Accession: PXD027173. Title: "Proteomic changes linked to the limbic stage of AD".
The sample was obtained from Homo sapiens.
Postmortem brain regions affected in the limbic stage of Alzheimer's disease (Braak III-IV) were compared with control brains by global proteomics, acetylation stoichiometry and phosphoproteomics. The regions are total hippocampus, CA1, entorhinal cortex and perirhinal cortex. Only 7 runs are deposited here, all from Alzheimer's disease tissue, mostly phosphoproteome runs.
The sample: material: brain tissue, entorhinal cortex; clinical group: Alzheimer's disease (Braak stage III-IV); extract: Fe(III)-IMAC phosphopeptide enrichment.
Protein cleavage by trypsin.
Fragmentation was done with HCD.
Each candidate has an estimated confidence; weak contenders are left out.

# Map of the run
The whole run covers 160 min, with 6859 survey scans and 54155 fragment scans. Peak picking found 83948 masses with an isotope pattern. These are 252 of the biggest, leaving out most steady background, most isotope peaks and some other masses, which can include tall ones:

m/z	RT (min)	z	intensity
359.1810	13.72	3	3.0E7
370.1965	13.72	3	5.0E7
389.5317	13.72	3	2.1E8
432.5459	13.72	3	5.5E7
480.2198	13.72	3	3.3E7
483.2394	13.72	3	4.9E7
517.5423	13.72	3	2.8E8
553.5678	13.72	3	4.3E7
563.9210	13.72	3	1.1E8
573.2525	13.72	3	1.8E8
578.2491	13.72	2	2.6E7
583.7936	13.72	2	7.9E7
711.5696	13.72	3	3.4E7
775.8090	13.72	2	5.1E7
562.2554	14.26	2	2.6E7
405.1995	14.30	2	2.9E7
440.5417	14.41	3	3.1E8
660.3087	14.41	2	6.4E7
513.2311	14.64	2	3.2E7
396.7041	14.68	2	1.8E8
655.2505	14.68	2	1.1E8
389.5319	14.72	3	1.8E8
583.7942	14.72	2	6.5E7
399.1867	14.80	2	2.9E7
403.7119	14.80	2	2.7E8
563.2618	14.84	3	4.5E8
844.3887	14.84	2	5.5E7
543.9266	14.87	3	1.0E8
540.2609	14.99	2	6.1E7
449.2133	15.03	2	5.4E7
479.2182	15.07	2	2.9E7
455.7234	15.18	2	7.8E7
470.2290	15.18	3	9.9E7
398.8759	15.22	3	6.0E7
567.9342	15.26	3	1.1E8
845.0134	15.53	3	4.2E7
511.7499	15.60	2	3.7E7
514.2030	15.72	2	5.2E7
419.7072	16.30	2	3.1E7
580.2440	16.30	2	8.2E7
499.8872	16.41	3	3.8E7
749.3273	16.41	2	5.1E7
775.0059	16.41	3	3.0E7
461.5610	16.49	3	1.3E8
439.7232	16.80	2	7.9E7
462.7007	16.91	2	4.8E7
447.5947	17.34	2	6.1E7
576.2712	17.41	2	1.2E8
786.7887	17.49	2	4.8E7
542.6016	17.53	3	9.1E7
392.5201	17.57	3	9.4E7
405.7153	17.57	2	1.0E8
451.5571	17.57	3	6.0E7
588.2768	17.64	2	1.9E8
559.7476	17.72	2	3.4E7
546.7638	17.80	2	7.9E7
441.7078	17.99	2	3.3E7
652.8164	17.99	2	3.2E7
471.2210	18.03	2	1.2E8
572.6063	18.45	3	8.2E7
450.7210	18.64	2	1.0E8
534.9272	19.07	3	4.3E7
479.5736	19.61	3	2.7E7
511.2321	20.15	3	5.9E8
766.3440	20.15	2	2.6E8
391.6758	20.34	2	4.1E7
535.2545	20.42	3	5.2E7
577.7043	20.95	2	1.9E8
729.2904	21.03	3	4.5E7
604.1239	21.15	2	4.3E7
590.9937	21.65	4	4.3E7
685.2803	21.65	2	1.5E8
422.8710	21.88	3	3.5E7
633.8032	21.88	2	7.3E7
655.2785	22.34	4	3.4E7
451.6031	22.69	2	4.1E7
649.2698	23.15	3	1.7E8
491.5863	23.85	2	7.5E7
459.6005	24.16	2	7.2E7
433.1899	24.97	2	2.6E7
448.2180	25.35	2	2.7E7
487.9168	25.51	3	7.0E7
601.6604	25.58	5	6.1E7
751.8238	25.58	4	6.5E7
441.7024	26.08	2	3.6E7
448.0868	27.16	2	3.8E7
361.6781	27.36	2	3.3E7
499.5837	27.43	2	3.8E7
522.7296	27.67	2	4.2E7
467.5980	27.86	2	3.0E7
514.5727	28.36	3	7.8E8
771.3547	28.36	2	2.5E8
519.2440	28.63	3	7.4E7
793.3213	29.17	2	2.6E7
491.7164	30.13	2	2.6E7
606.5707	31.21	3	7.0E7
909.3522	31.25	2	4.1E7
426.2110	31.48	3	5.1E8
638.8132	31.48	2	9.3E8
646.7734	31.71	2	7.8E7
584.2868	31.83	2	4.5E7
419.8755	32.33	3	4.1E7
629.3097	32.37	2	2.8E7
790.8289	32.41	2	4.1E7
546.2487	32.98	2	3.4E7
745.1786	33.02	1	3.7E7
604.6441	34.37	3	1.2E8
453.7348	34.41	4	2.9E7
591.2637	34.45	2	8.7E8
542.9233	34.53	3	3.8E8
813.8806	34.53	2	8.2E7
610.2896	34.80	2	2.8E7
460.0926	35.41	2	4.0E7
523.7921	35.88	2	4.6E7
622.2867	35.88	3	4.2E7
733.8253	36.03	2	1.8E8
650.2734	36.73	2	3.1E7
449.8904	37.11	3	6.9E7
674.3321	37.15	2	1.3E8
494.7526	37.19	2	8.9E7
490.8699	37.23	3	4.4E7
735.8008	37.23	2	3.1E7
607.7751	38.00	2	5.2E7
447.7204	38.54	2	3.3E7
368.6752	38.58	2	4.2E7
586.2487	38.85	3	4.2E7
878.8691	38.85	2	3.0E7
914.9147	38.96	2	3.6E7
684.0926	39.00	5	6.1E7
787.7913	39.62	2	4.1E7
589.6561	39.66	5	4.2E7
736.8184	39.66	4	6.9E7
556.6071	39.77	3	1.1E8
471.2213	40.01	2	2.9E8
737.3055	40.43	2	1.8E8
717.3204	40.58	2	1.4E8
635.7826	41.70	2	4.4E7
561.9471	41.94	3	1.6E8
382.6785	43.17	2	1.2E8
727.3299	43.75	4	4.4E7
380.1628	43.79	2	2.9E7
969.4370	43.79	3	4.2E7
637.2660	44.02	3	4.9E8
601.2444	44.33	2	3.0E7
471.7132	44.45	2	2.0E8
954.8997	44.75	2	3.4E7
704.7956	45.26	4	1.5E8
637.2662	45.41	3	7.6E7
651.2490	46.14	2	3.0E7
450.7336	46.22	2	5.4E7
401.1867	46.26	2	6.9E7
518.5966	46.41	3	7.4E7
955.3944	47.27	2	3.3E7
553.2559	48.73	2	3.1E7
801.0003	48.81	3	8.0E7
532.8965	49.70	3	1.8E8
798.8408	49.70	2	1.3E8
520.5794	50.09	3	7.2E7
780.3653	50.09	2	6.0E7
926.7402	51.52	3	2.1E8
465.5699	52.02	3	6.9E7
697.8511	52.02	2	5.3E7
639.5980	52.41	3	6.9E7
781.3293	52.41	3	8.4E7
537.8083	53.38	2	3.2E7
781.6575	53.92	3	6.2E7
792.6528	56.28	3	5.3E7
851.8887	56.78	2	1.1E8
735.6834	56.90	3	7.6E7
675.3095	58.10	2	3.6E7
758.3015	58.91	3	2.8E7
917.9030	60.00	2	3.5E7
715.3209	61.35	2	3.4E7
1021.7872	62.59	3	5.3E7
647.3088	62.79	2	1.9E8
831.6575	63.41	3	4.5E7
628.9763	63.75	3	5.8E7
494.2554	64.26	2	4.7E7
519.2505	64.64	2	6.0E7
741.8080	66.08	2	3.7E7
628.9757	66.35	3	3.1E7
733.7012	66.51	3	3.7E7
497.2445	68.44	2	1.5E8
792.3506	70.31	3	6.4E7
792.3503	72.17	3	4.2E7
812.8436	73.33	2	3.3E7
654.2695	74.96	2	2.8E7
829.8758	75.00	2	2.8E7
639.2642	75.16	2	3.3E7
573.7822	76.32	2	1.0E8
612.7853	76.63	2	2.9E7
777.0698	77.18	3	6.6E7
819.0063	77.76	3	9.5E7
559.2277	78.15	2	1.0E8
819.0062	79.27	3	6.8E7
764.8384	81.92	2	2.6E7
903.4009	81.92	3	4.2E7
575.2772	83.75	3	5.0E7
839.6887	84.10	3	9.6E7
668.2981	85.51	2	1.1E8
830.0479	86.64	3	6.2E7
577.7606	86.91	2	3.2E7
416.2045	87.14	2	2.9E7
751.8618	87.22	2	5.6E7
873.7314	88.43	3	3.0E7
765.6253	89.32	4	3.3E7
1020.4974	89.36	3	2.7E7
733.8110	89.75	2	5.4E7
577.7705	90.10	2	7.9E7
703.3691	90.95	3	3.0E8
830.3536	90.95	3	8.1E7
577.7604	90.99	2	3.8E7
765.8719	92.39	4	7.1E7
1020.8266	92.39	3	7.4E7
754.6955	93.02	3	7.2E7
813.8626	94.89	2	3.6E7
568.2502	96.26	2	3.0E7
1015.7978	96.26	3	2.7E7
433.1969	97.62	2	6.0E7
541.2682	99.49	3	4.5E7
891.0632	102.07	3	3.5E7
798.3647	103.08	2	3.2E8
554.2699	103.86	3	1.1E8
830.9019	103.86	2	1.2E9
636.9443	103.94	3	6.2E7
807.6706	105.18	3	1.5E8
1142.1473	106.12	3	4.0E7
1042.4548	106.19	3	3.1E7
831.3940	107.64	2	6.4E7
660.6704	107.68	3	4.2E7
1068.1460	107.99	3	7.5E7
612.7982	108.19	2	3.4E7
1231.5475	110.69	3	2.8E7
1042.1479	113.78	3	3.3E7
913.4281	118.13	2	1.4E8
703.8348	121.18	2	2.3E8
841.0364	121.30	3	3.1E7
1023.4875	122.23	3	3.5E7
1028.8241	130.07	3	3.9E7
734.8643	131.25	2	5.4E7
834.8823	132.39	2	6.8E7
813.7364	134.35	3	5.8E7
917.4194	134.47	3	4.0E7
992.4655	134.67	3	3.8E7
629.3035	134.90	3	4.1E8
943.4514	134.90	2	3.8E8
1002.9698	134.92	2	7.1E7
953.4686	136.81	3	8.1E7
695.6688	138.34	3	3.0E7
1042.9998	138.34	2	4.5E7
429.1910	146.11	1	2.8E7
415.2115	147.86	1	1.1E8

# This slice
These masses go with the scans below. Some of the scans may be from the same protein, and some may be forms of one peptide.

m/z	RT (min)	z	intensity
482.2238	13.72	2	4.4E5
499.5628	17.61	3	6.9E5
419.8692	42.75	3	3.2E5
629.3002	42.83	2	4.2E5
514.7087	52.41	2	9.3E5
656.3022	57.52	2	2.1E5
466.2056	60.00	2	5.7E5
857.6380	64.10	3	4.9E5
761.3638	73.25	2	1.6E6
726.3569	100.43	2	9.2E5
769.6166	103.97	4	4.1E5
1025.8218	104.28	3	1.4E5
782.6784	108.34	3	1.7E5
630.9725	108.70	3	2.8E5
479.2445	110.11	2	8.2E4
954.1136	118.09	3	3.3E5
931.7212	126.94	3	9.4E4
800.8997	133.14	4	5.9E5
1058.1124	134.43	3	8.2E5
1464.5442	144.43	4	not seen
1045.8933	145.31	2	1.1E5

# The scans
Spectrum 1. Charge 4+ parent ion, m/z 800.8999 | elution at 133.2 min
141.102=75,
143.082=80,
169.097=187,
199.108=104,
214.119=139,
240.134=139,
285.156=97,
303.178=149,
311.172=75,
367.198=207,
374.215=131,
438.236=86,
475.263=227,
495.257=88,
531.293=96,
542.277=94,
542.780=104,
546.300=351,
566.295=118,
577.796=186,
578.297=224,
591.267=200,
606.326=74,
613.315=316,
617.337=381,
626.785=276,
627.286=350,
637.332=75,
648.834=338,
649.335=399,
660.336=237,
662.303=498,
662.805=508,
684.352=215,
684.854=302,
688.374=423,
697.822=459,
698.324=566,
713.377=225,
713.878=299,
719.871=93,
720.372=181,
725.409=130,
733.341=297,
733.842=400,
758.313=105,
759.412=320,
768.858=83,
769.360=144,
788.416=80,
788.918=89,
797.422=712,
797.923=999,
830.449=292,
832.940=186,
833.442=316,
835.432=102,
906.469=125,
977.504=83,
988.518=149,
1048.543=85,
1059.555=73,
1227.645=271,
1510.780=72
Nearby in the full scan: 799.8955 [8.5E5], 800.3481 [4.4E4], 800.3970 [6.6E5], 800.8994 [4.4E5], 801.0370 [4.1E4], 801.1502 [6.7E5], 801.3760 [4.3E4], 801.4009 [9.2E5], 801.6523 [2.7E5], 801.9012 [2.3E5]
Matched peaks:
214.119,AAA internal
240.134,PAA internal
285.156,AAAA internal
303.178,y3
311.172,PAAA internal
367.198,PAPT internal
374.215,y4
438.236,PTPAA internal
475.263,y5
495.257,PSPAAA internal
531.293,b6-H3PO4
546.300,y6
617.337,y7
660.336,b7-H3PO4
688.374,y8
713.377,y17 2+
713.878,y17 2+ M+1
758.313,b7
759.412,y9
788.416,y19-H2O 2+
788.918,y19-H2O 2+ M+1
797.422,y19 2+
797.923,y19 2+ M+1
830.449,y10
832.940,y20 2+
833.442,y20 2+ M+1
988.518,y12
1059.555,y13
1227.645,y15
Top hit: S(+79.97)PPGPLEPSPAAAAAAAAPAPTPAASAAAAAATAGAR
Chance of being right: 0.85
Source protein: Guanylate cyclase soluble subunit alpha-2 (GUCY1A2, P33402)

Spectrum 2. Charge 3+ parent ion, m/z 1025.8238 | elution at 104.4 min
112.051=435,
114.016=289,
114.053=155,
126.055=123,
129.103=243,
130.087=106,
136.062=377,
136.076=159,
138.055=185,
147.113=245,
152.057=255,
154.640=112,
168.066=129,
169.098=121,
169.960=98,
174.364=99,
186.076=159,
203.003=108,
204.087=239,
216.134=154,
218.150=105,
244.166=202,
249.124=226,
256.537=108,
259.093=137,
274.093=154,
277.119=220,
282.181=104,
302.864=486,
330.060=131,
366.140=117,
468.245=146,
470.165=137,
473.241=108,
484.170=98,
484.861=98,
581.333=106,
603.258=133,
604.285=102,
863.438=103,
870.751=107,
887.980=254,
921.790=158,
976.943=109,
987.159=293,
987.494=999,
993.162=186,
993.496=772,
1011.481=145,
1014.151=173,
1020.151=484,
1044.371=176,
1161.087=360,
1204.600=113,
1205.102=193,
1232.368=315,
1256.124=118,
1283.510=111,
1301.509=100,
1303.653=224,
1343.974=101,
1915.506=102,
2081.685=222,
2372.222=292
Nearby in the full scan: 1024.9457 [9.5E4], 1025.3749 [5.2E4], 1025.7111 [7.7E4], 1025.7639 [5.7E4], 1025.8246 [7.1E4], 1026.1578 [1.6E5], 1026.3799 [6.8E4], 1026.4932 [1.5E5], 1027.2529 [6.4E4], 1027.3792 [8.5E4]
Matched peaks:
129.103,y1-H2O
130.087,y1-NH3
147.113,y1
216.134,b2
218.150,y2
470.165,b4
887.980,y16 2+
993.162,p-H3PO4 3+
1020.151,p-NH3 3+
1161.087,y21 2+
1204.600,y22 2+
1205.102,y22 2+ M+1
1283.510,b12-H2O
1301.509,b12
1303.653,y24 2+
Top hit: SKSS(+79.97)PTSPTSC(+57.02)TPPPRPPVLEEWTSAAK
Chance of being right: 0.65
Also possible: SKS(+79.97)SPTSPTSC(+57.02)TPPPRPPVLEEWTSAAK (0.15); S(+79.97)KSSPTSPTSC(+57.02)TPPPRPPVLEEWTSAAK (0.05)
Source protein: RAS guanyl-releasing protein 2 (RASGRP2, Q7LDG7)

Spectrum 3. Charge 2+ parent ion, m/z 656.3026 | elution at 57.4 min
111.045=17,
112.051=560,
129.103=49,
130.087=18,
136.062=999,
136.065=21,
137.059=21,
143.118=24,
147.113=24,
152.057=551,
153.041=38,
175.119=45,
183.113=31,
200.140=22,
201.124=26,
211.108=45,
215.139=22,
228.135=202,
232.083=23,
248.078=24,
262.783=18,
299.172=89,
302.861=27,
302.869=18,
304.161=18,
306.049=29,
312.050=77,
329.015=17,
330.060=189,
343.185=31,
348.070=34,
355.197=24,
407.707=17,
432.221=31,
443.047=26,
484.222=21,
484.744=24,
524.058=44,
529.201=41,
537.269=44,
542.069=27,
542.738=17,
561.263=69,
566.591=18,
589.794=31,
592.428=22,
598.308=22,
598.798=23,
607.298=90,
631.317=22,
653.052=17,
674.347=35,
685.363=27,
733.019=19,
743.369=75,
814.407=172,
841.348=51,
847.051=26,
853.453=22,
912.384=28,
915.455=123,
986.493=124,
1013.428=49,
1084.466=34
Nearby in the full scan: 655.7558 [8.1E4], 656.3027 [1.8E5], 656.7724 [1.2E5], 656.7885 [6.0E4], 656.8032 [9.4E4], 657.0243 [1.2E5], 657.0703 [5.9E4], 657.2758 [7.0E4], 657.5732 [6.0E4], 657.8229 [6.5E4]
Matched peaks:
175.119,y1
200.140,a2
211.108,b2-NH3
228.135,b2
299.172,b3
304.161,y2
407.707,y7-H3PO4 2+
432.221,y3
542.738,y9 2+
561.263,y4
674.347,y5
743.369,y6-H3PO4
814.407,y7-H3PO4
841.348,y6
912.384,y7
915.455,y8-H3PO4
986.493,y9-H3PO4
1013.428,y8
1084.466,y9
Top hit: LNATAS(+79.97)LEQER
Chance of being right: 0.99
Source protein: Wolframin (WFS1, O76024)

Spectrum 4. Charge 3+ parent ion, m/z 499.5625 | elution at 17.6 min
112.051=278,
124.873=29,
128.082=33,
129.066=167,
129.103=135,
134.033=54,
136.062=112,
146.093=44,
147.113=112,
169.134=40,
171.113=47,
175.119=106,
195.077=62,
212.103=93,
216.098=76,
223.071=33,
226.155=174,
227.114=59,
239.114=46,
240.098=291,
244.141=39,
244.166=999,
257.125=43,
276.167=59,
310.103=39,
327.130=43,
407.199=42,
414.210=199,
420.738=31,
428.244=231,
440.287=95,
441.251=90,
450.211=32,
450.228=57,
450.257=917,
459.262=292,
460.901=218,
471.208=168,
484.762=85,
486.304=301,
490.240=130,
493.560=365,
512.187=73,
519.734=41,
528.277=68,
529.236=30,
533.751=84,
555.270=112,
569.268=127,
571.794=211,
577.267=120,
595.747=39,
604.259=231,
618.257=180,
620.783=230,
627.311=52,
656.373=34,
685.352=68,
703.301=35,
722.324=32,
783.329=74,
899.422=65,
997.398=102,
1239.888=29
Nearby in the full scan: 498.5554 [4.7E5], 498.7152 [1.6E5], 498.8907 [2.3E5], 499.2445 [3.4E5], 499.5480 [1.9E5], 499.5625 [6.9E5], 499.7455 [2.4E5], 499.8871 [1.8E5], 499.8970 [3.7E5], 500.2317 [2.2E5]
Matched peaks:
129.103,y1-H2O
147.113,y1
226.155,y2-H2O
239.114,b2-H2O
240.098,b2-NH3
244.166,y2
257.125,b2
327.130,b3-NH3
440.287,y4
441.251,y8-H3PO4 2+
484.762,y9-H3PO4 2+
493.560,p-H2O 3+
528.277,y10-H3PO4 2+
533.751,y9 2+
571.794,y11-H3PO4 2+
577.267,y10 2+
618.257,b11-H2O 2+
620.783,y11 2+
Top hit: QQSSSSRES(+79.97)PVPK
Chance of being right: 0.70
Also possible: QQSSSS(+79.97)RESPVPK (0.20); QQSSS(+79.97)SRESPVPK (0.10)
Source protein: Ras GTPase-activating protein nGAP (RASAL2, Q9UJF2)

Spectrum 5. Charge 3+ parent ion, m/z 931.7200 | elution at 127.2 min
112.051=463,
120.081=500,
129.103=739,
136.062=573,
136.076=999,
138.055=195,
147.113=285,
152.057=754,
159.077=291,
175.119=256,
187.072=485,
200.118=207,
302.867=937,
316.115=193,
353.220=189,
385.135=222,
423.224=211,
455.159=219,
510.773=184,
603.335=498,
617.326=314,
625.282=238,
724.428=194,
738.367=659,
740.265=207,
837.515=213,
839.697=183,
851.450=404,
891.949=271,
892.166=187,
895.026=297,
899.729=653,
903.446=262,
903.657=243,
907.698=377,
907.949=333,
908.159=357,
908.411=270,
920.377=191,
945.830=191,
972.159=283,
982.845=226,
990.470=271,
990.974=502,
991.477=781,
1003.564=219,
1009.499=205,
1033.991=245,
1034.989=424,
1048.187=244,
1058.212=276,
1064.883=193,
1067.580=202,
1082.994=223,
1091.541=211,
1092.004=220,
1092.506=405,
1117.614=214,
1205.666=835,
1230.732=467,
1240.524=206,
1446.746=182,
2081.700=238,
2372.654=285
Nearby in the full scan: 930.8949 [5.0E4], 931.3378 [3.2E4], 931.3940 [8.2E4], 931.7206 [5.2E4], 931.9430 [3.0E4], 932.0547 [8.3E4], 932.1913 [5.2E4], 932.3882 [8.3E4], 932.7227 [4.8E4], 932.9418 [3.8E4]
Matched peaks:
120.081,immonium F
129.103,y1-H2O
147.113,y1
159.077,a2
187.072,b2
316.115,b3
385.135,b4-H3PO4
423.224,y3
625.282,y5
738.367,y6
851.450,y7
990.470,y17 2+
990.974,y17 2+ M+1
991.477,y17 2+ M+2
1033.991,y18 2+
1082.994,y19-NH3 2+
Top hit: ADES(+79.97)EDSPDSC(+57.02)KN(+0.98)GQLQILSDFEK
Chance of being right: 0.75
Also possible: ADES(+79.97)EDSPDSC(+57.02)KNGQ(+0.98)LQILSDFEK (0.05); ADES(+79.97)EDSPDSC(+57.02)KNGQLQ(+0.98)ILSDFEK (0.05)
Source protein: Adhesion G protein-coupled receptor B2 (ADGRB2, O60241)

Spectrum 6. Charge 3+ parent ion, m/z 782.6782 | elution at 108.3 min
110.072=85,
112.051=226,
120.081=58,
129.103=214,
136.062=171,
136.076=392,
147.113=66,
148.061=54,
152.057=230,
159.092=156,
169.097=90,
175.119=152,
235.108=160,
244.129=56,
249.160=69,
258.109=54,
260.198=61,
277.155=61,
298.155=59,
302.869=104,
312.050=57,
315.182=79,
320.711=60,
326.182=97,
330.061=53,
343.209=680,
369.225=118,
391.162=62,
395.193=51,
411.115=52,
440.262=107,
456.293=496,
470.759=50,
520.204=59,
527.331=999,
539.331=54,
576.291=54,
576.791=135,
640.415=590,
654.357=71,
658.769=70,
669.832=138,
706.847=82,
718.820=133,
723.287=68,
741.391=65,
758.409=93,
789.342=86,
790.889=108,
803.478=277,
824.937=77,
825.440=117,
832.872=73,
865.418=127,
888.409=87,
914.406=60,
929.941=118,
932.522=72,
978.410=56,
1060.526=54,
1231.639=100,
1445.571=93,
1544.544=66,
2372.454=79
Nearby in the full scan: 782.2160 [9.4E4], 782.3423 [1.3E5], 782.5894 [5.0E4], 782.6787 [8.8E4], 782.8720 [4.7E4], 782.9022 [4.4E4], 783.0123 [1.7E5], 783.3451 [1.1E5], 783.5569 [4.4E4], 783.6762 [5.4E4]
Matched peaks:
136.076,immonium Y
159.092,immonium W
169.097,PA internal
175.119,y1
249.160,YL-CO internal
277.155,YL internal
298.155,b2-NH3
315.182,b2
320.711,y6 2+
326.182,y3-NH3
343.209,y3
456.293,y4
527.331,y5
640.415,y6
658.769,b11-H3PO4 2+
723.287,b12-H3PO4 2+
789.342,b6
803.478,y7
888.409,b7
932.522,y8
1445.571,b12-H3PO4
Top hit: WKSEEEVES(+79.97)DDEYLALPAR
Chance of being right: 0.99
Source protein: Centrosomal protein of 68 kDa (CEP68, Q76N32)

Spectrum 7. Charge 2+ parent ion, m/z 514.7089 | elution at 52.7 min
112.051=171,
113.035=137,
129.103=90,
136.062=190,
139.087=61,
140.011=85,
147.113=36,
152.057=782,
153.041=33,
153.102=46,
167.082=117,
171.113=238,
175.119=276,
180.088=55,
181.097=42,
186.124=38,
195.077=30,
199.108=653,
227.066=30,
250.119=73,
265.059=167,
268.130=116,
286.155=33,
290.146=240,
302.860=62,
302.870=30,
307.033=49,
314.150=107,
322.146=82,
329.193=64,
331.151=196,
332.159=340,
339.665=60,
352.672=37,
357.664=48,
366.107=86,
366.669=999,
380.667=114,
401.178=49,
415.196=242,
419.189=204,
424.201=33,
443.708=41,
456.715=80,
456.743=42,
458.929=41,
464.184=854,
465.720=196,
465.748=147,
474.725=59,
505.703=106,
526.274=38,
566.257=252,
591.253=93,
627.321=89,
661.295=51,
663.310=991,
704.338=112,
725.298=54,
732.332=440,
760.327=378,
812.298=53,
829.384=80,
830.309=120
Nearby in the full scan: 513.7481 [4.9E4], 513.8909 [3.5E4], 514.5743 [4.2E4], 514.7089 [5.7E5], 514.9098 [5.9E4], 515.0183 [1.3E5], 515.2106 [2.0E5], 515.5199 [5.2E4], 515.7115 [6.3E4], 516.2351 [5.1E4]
Matched peaks:
171.113,a2
175.119,y1
181.097,b2-H2O
199.108,b2
265.059,PS(+79.97) internal
268.130,b3-H3PO4
290.146,y2
332.159,y5 2+
366.107,b3
366.669,y6-H3PO4 2+
401.178,y3-H2O
415.196,y7-H3PO4 2+
419.189,y3
464.184,y7 2+
465.720,p-H3PO4 2+
505.703,p-H2O 2+
566.257,y4
663.310,y5
732.332,y6-H3PO4
812.298,y6-H2O
829.384,y7-H3PO4
830.309,y6
Top hit: TPS(+79.97)PFEDR
Chance of being right: 0.99
Source protein: Leucine-rich repeat-containing protein 7 (LRRC7, Q96NW7)

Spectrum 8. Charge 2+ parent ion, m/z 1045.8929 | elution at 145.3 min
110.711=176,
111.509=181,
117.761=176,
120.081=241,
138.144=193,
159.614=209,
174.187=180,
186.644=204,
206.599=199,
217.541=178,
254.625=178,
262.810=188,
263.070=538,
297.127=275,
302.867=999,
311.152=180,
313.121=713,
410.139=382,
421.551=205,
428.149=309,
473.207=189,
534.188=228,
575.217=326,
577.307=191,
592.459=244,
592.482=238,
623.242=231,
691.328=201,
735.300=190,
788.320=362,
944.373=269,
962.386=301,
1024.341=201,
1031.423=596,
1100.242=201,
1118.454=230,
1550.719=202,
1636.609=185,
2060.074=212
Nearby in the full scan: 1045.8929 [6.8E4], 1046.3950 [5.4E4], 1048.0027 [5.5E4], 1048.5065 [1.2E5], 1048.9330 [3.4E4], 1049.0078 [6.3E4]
Matched peaks:
120.081,immonium F
313.121,y2
410.139,y3-H2O
428.149,y3
575.217,y4
788.320,b9-H3PO4
962.386,b11-H3PO4
1031.423,y8
1118.454,y9
Top hit: EGGSGS(+79.97)PSFSSPMDIFDM(+15.99)F
Chance of being right: 0.50
Also possible: EGGSGSPS(+79.97)FSSPMDIFDM(+15.99)F (0.25); EGGS(+79.97)GSPSFSSPMDIFDM(+15.99)F (0.05)
Source protein: DnaJ homolog subfamily A member 4 (DNAJA4, Q8WW22)

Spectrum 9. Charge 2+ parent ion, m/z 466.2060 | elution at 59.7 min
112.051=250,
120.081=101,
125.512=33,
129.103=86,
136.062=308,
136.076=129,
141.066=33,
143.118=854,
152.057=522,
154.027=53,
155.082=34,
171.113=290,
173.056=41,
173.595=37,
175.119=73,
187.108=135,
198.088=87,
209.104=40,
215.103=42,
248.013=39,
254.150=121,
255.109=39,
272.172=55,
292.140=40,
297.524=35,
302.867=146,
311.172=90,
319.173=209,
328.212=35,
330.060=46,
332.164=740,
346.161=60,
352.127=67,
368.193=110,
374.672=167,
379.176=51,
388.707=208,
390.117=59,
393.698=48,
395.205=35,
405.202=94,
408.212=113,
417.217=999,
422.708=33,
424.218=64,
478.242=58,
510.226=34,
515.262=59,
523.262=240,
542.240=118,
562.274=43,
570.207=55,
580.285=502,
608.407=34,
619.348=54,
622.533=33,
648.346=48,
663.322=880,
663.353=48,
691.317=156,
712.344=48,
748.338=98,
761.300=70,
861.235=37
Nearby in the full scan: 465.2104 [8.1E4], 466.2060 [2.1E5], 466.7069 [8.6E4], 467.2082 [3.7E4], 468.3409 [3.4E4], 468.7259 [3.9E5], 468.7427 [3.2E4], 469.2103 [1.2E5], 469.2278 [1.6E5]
Matched peaks:
120.081,immonium F
143.118,a2
171.113,b2
175.119,y1
254.150,b3-H3PO4
311.172,b4-H3PO4
319.173,y3
332.164,y7-H3PO4 2+
352.127,b3
368.193,b5-H3PO4
388.707,y8-H3PO4 2+
417.217,p-H3PO4 2+
515.262,b6-H3PO4
523.262,y5
562.274,y6-H2O
580.285,y6
663.322,y7-H3PO4
761.300,y7
Top hit: GLT(+79.97)GGFGSR
Chance of being right: 0.99

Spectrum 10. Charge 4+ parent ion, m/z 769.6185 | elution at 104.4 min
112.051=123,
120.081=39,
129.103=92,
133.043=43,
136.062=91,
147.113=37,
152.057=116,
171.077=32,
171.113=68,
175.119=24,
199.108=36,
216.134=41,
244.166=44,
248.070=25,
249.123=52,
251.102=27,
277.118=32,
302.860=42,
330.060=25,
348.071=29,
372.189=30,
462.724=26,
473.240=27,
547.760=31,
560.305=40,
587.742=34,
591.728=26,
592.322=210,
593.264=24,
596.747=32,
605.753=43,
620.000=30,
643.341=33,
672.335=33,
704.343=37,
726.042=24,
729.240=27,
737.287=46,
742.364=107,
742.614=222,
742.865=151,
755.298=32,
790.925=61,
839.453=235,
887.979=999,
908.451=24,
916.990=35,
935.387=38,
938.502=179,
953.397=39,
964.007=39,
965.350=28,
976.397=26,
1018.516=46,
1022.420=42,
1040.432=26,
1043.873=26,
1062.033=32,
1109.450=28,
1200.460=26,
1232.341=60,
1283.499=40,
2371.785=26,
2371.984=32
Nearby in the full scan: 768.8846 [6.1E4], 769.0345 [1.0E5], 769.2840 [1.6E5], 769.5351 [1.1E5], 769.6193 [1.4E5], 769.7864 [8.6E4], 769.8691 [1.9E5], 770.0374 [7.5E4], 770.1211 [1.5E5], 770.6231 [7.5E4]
Matched peaks:
129.103,y1-H2O
133.043,immonium C(cam)
147.113,y1
199.108,b2-NH3
216.134,b2
248.070,SC(+57.02) internal
372.189,b4-H3PO4
591.728,b11-H2O 2+
592.322,y16 3+
737.287,b7-H2O
755.298,b7
790.925,y14 2+
839.453,y15 2+
887.979,y16 2+
935.387,b9-H2O
938.502,y17 2+
953.397,b9
1018.516,y18 2+
1022.420,b10-H2O
1040.432,b10
1062.033,y19 2+
1200.460,b11
1283.499,b12-H2O
Top hit: SKSS(+79.97)PTSPTSC(+57.02)TPPPRPPVLEEWTSAAK
Chance of being right: 0.55
Also possible: SKSSPTS(+79.97)PTSC(+57.02)TPPPRPPVLEEWTSAAK (0.15); SKS(+79.97)SPTSPTSC(+57.02)TPPPRPPVLEEWTSAAK (0.15)
Source protein: RAS guanyl-releasing protein 2 (RASGRP2, Q7LDG7)

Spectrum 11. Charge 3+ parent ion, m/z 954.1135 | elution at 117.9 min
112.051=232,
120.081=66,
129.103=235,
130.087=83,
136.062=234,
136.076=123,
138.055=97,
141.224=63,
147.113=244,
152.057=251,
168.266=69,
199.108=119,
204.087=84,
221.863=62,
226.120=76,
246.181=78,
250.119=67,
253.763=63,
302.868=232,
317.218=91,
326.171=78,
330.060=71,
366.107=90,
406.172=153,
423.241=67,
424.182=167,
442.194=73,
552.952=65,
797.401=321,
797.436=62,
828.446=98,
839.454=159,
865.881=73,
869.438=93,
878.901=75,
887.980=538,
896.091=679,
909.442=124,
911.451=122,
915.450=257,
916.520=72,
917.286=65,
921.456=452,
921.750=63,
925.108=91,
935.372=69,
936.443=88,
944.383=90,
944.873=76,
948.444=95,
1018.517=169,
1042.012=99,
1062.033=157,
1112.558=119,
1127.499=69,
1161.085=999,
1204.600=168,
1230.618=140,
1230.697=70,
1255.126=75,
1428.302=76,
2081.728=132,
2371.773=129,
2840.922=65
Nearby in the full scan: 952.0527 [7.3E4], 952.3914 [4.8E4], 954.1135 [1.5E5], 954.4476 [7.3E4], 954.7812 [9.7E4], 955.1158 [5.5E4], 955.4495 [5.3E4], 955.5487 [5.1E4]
Matched peaks:
129.103,y1-H2O
130.087,y1-NH3
147.113,y1
366.107,S(+79.97)PT internal
442.194,b5-H3PO4
839.454,y15 2+
869.438,y24 3+
887.980,y16 2+
921.456,p-H3PO4 3+
925.108,y25 3+
948.444,p-NH3 3+
1018.517,y18 2+
1062.033,y19 2+
1112.558,y20 2+
1161.085,y21 2+
1204.600,y22 2+
1255.126,y23 2+
Top hit: SS(+79.97)PTSPTSC(+57.02)TPPPRPPVLEEWTSAAK
Chance of being right: 0.60
Also possible: S(+79.97)SPTSPTSC(+57.02)TPPPRPPVLEEWTSAAK (0.30)
Source protein: RAS guanyl-releasing protein 2 (RASGRP2, Q7LDG7)

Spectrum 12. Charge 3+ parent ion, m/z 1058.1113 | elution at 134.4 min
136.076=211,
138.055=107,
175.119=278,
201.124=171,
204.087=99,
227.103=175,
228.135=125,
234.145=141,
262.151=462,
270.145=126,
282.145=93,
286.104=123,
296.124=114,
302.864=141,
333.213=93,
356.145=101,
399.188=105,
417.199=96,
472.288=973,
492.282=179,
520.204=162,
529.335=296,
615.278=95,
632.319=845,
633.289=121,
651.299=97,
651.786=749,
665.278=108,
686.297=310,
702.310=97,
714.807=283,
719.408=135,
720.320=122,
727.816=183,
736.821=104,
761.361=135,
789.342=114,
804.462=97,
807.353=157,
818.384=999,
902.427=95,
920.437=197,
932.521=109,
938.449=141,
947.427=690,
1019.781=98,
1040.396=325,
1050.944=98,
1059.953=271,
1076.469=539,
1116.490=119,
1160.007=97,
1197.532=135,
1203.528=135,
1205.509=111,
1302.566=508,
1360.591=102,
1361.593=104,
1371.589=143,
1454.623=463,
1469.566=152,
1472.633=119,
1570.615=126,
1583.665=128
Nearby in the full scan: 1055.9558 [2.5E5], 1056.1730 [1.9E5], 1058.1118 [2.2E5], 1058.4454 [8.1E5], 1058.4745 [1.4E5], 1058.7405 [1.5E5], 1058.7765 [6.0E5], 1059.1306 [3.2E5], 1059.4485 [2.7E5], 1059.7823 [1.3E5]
Matched peaks:
136.076,immonium Y
175.119,y1
201.124,b2
227.103,PE internal
228.135,y4-NH3 2+
262.151,y2
270.145,b3-H2O
356.145,PEE internal
399.188,b4-H2O
417.199,b4
472.288,y4
632.319,y5
633.289,b6-H2O
651.299,b6
651.786,y11 2+
686.297,y12-H3PO4 2+
720.320,b7-H2O
736.821,y13-H3PO4 2+
761.361,y6
807.353,b8-H2O
818.384,y7
920.437,b9-H2O
938.449,b9
947.427,y8
1076.469,y9
1197.532,b12
1205.509,y10
1302.566,y11
1360.591,b13
1361.593,b13 M+1
1371.589,y12-H3PO4
1469.566,y12
1472.633,y13-H3PO4
1570.615,y13
Top hit: ISSESFSSLGSDYLETS(+79.97)PEEEGEC(+57.02)PLSR
Chance of being right: 0.99
Source protein: Guanylate cyclase soluble subunit alpha-2 (GUCY1A2, P33402)

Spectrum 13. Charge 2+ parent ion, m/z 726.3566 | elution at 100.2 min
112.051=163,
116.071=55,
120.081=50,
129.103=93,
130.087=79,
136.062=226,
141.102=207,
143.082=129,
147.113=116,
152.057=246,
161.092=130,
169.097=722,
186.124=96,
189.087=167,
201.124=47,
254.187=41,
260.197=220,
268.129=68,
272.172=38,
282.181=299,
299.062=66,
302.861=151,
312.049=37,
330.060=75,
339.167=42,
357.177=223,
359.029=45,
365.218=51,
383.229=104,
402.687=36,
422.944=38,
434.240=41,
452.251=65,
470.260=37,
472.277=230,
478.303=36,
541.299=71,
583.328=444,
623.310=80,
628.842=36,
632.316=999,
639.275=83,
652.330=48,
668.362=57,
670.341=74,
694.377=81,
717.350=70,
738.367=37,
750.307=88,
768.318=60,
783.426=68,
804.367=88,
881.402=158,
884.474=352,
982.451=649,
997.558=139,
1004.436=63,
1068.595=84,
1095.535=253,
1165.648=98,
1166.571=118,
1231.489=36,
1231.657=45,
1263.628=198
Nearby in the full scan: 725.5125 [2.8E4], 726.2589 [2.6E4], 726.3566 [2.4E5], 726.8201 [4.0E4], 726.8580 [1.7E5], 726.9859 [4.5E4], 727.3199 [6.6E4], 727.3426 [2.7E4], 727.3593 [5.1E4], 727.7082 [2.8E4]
Matched peaks:
129.103,y1-H2O
130.087,y1-NH3
141.102,PA-CO internal
147.113,y1
161.092,a2
169.097,PA internal
189.087,b2
260.197,y2
268.129,b3-H2O
282.181,PAI internal
339.167,b4-H2O
357.177,b4
383.229,TPAI internal
452.251,b5-H2O
470.260,b5
472.277,y4
541.299,y5-H3PO4
583.328,y11-H3PO4 2+
623.310,y11-H2O 2+
632.316,y11 2+
639.275,y5
670.341,y6-H3PO4
717.350,p-H2O 2+
750.307,y6-H2O
768.318,y6
783.426,y7-H3PO4
881.402,y7
884.474,y8-H3PO4
982.451,y8
997.558,y9-H3PO4
1068.595,y10-H3PO4
1095.535,y9
1165.648,y11-H3PO4
1166.571,y10
1263.628,y11
Top hit: STPAITLES(+79.97)PDIK
Chance of being right: 0.99
Source protein: NADH-cytochrome b5 reductase 3 (CYB5R3, P00387)

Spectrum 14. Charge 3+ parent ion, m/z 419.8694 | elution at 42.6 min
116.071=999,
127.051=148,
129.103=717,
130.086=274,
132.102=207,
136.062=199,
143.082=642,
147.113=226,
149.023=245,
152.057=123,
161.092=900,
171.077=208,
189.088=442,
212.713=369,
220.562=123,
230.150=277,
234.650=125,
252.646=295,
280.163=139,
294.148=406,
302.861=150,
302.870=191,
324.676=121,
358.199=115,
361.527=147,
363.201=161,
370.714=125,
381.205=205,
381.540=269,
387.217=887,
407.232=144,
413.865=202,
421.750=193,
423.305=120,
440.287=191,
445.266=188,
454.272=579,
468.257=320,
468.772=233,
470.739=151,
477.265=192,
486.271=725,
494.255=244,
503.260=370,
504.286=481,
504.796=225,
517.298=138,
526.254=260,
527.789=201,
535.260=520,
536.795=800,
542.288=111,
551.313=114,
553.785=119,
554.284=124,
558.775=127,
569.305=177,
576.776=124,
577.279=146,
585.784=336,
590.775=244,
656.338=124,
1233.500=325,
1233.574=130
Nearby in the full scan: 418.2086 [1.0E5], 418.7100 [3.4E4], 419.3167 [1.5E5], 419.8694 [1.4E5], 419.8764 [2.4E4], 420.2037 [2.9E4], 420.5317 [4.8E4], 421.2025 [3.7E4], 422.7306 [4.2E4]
Matched peaks:
129.103,y1-H2O
130.086,y1-NH3
147.113,y1
161.092,a2
171.077,b2-H2O
189.088,b2
230.150,y2-CH4SO
252.646,y4 2+
294.148,y2
407.232,y3
413.865,p-H2O 3+
421.750,y7-H3PO4 2+
440.287,y4-CH4SO
470.739,y7 2+
486.271,y8-H3PO4 2+
503.260,y8-CH4SO 2+
504.286,y4
526.254,y8-H2O 2+
535.260,y8 2+
536.795,y9-H3PO4 2+
553.785,y9-CH4SO 2+
554.284,y9-CH4SO 2+ M+1
569.305,b5-H2O
576.776,y9-H2O 2+
577.279,y9-H2O 2+ M+1
585.784,y9 2+
656.338,b6-H3PO4
Top hit: STERLS(+79.97)PLM(+15.99)K
Chance of being right: 0.99
Source protein: Leucine-rich repeat-containing protein 7 (LRRC7, Q96NW7)

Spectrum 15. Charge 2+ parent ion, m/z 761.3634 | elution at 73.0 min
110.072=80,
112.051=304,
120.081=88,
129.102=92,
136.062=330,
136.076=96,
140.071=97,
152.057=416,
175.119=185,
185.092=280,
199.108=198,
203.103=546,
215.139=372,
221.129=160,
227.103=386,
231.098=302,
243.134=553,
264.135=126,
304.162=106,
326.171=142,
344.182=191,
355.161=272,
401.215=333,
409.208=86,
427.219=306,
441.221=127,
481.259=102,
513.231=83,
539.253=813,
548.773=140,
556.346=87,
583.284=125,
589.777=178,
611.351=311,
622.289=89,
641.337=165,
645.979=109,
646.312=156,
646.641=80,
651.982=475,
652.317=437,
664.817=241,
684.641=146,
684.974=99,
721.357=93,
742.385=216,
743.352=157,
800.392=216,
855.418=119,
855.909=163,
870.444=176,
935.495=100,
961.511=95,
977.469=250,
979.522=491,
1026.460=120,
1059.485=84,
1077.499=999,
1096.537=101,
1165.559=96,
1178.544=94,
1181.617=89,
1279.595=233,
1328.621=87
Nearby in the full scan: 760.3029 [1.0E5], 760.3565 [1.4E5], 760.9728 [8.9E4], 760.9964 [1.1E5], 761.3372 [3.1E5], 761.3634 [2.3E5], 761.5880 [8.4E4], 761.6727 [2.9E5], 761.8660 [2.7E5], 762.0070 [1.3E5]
Matched peaks:
175.119,y1
215.139,a2
243.134,b2
304.162,y2
326.171,b3-H2O
344.182,b3
401.215,y3
427.219,b4-H2O
539.253,y9 2+
589.777,y10 2+
611.351,y5
979.522,y9-H3PO4
1059.485,y9-H2O
1077.499,y9
1178.544,y10
1181.617,y11-H3PO4
1279.595,y11
Top hit: LETTPTTS(+79.97)PLPER
Chance of being right: 0.80
Also possible: LETTPTT(+79.97)SPLPER (0.15)
Source protein: Leucine-rich repeat-containing protein 7 (LRRC7, Q96NW7)

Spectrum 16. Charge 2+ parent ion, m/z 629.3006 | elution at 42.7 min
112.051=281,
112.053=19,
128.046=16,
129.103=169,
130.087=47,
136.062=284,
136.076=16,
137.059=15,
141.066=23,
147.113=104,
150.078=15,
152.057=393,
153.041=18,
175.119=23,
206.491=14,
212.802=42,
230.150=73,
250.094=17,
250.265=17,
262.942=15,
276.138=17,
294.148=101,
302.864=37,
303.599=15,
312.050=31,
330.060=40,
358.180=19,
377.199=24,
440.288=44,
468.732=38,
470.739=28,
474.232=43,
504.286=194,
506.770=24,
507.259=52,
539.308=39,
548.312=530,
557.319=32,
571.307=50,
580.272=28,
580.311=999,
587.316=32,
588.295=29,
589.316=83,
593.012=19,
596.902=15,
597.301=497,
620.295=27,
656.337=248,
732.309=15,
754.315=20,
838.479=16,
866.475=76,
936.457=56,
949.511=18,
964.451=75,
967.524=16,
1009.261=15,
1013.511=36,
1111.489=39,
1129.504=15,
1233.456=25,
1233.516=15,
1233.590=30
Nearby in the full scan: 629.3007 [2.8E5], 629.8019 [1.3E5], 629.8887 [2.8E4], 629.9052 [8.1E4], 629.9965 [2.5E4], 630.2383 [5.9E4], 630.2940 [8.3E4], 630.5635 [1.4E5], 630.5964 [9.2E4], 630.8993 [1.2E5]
Same neutral mass as scan 14, at another charge and at about the same time. Shared peaks include that scan's y1, y2, y4 and y7 2+.
Matched peaks:
129.103,y1-H2O
130.087,y1-NH3
147.113,y1
230.150,y2-CH4SO
276.138,y2-H2O
294.148,y2
358.180,PLM(+15.99) internal
377.199,b7-H3PO4 2+
440.288,y4-CH4SO
470.739,y7 2+
474.232,b4
504.286,y4
507.259,b9-H3PO4 2+
580.311,p-H3PO4 2+
587.316,b5
597.301,p-CH4SO 2+
620.295,p-H2O 2+
656.337,b6-H3PO4
754.315,b6
866.475,b8-H3PO4
936.457,a8
964.451,b8
1013.511,b9-H3PO4
1111.489,b9
Top hit: STERLS(+79.97)PLM(+15.99)K
Chance of being right: 0.99
Source protein: Leucine-rich repeat-containing protein 7 (LRRC7, Q96NW7)

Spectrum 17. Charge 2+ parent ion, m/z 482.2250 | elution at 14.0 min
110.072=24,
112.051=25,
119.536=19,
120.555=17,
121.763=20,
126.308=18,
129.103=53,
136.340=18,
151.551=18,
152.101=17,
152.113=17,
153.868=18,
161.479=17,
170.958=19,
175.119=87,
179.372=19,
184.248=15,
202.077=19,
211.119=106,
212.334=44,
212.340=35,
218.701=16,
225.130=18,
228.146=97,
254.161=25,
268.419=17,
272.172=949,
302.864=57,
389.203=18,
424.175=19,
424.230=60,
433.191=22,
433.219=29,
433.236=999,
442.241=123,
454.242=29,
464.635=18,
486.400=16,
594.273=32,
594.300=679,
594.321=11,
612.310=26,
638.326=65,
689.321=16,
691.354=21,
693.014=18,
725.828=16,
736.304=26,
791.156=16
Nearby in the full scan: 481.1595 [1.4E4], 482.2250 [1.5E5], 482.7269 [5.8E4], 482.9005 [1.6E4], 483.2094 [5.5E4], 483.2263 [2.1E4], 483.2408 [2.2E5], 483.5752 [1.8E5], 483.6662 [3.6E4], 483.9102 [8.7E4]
Matched peaks:
175.119,y1
211.119,b2-NH3
228.146,b2
254.161,y2-H2O
272.172,y2
433.236,p-H3PO4 2+
454.242,b4
594.300,b6-H3PO4
638.326,y6-H3PO4
691.354,b7-H3PO4
736.304,y6
Top hit: ARPEGT(+79.97)PR
Chance of being right: 0.98
Source protein: Adhesion G protein-coupled receptor B2 (ADGRB2, O60241)

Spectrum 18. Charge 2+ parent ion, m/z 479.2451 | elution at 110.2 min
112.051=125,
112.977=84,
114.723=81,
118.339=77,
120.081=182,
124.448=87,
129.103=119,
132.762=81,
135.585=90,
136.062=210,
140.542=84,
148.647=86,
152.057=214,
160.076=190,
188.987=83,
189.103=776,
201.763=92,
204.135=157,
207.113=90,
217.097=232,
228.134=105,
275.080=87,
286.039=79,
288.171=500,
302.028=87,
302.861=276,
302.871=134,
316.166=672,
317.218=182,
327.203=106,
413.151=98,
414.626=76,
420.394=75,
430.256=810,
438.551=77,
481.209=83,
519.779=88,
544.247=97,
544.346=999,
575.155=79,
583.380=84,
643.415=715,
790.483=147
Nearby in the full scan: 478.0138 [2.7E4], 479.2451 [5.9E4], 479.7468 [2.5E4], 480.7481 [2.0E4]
Matched peaks:
120.081,immonium F
129.103,y1-H2O
204.135,y2
217.097,b2-H3PO4
228.134,LN internal
316.166,b3-H3PO4
317.218,y3
327.203,VLN internal
430.256,p-H3PO4 2+
544.346,y5
643.415,y6
790.483,y7
Top hit: S(+79.97)FVLNLGK
Chance of being right: 0.99
Source protein: Galectin-1 (LGALS1, P09382)

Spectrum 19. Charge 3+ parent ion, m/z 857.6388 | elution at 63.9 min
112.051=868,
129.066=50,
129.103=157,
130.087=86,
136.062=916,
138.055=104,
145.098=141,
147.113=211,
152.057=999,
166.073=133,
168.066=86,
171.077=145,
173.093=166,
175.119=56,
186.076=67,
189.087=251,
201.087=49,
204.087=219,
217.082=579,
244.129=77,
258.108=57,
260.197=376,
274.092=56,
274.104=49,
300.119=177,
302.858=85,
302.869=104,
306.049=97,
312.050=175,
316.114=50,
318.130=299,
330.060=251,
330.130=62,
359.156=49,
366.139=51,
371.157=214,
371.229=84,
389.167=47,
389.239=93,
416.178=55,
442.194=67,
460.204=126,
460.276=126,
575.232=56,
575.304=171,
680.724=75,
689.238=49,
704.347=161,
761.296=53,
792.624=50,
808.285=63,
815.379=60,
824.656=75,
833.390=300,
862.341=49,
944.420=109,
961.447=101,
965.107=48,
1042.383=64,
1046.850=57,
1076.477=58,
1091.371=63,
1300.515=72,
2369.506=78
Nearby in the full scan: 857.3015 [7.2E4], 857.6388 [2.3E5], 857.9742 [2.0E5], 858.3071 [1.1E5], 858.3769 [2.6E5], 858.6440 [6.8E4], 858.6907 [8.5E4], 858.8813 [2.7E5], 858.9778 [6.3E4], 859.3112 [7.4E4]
Matched peaks: no ion series assigned
Top hit: unassigned

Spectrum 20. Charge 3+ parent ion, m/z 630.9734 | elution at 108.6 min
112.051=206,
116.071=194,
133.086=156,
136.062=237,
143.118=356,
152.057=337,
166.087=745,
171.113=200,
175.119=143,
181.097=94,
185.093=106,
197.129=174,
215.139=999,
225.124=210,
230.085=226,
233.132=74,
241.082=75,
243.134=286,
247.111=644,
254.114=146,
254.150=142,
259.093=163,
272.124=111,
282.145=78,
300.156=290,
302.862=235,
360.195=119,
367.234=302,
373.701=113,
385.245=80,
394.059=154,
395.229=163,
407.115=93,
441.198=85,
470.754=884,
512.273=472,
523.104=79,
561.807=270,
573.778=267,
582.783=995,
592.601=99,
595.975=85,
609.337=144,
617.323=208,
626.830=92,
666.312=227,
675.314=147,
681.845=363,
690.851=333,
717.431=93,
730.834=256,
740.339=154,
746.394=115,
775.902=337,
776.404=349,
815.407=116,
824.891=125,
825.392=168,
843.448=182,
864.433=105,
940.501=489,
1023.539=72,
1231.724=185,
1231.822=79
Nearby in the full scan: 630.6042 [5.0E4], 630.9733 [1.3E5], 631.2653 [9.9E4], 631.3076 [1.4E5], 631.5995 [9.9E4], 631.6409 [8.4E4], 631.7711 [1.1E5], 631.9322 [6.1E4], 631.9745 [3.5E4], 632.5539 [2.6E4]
Matched peaks:
143.118,LG-CO internal
171.113,LG internal
175.119,y1
215.139,a2
225.124,b2-H2O
241.082,EE-H2O internal
243.134,b2
259.093,EE internal
282.145,b3-H2O
300.156,b3
373.701,y6 2+
395.229,b4-H2O
470.754,y8 2+
512.273,y9-H3PO4 2+
561.807,y10-H3PO4 2+
609.337,y5
666.312,y11-H2O 2+
675.314,y11 2+
690.851,y12-H3PO4 2+
730.834,y12-H2O 2+
746.394,y6
775.902,y14-H3PO4 2+
776.404,y14-H3PO4 2+ M+1
824.891,y14 2+
825.392,y14 2+ M+1
843.448,y7
940.501,y8
1023.539,y9-H3PO4
Top hit: ELGLEEVT(+79.97)PPHGTLYR
Chance of being right: 0.99
Source protein: Teneurin-4 (TENM4, Q6N022)

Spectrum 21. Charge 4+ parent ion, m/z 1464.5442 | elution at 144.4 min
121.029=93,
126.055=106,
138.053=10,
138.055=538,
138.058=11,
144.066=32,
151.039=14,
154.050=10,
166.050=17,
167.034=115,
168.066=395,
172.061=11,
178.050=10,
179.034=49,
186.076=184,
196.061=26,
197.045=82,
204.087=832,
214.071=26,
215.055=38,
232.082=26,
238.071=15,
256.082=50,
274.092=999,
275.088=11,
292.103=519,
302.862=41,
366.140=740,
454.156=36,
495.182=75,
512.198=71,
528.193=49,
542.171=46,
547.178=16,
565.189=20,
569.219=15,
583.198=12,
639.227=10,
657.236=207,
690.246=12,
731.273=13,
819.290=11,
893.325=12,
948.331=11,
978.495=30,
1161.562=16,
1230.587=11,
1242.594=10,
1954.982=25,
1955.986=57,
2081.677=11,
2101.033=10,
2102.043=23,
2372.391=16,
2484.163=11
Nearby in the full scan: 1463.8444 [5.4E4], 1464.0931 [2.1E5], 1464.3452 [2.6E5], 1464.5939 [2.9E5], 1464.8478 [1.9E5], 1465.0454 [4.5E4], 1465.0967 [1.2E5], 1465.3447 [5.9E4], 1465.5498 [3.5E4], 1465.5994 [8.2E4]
Matched peaks: no ion series assigned
Top hit: none found

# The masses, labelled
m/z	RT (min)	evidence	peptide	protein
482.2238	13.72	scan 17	ARPEGT(+79.97)PR	ADGRB2
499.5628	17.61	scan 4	QQSSSSRES(+79.97)PVPK (site uncertain)	RASAL2
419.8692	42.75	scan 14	STERLS(+79.97)PLM(+15.99)K	LRRC7
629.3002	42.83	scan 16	STERLS(+79.97)PLM(+15.99)K	LRRC7
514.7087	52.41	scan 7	TPS(+79.97)PFEDR	LRRC7
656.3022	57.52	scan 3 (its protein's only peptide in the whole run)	LNATAS(+79.97)LEQER	WFS1 (rests on one peptide)
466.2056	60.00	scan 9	GLT(+79.97)GGFGSR	-
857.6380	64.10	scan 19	no label	-
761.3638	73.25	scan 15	LETTPTTS(+79.97)PLPER (site uncertain)	LRRC7
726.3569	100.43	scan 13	STPAITLES(+79.97)PDIK	CYB5R3
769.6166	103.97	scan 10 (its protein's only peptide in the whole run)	SKSS(+79.97)PTSPTSC(+57.02)TPPPRPPVLEEWTSAAK (site uncertain)	RASGRP2 (rests on one peptide)
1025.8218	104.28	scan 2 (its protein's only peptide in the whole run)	SKSS(+79.97)PTSPTSC(+57.02)TPPPRPPVLEEWTSAAK (site uncertain)	RASGRP2 (rests on one peptide)
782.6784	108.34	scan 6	WKSEEEVES(+79.97)DDEYLALPAR	CEP68
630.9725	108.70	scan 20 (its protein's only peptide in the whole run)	ELGLEEVT(+79.97)PPHGTLYR	TENM4 (rests on one peptide)
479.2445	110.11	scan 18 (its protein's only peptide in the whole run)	S(+79.97)FVLNLGK	LGALS1 (rests on one peptide)
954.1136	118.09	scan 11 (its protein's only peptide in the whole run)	SS(+79.97)PTSPTSC(+57.02)TPPPRPPVLEEWTSAAK (site uncertain)	RASGRP2 (rests on one peptide)
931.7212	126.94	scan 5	ADES(+79.97)EDSPDSC(+57.02)KN(+0.98)GQLQILSDFEK (uncertain)	ADGRB2
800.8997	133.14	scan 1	S(+79.97)PPGPLEPSPAAAAAAAAPAPTPAASAAAAAATAGAR	GUCY1A2
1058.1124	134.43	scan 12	ISSESFSSLGSDYLETS(+79.97)PEEEGEC(+57.02)PLSR	GUCY1A2
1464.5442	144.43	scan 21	no label	-
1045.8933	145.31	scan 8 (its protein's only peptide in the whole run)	EGGSGS(+79.97)PSFSSPMDIFDM(+15.99)F (site uncertain)	DNAJA4 (rests on one peptide)

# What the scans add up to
- Scans 1 and 12: 2 peptides of Guanylate cyclase soluble subunit alpha-2 (GUCY1A2, P33402). These scans cover residues 6-33 and 41-77 of its 732 residues.
- Scans 2, 10 and 11: 2 peptides of RAS guanyl-releasing protein 2 (RASGRP2, Q7LDG7). These scans cover residues 388-415 of its 609 residues.
- Scans 5 and 17: 2 peptides of Adhesion G protein-coupled receptor B2 (ADGRB2, O60241). These scans cover residues 1222-1245 and 1376-1383 of its 1585 residues.
- Scans 7, 14, 15 and 16: 3 peptides of Leucine-rich repeat-containing protein 7 (LRRC7, Q96NW7). These scans cover residues 848-855, 862-874 and 928-937 of its 1537 residues.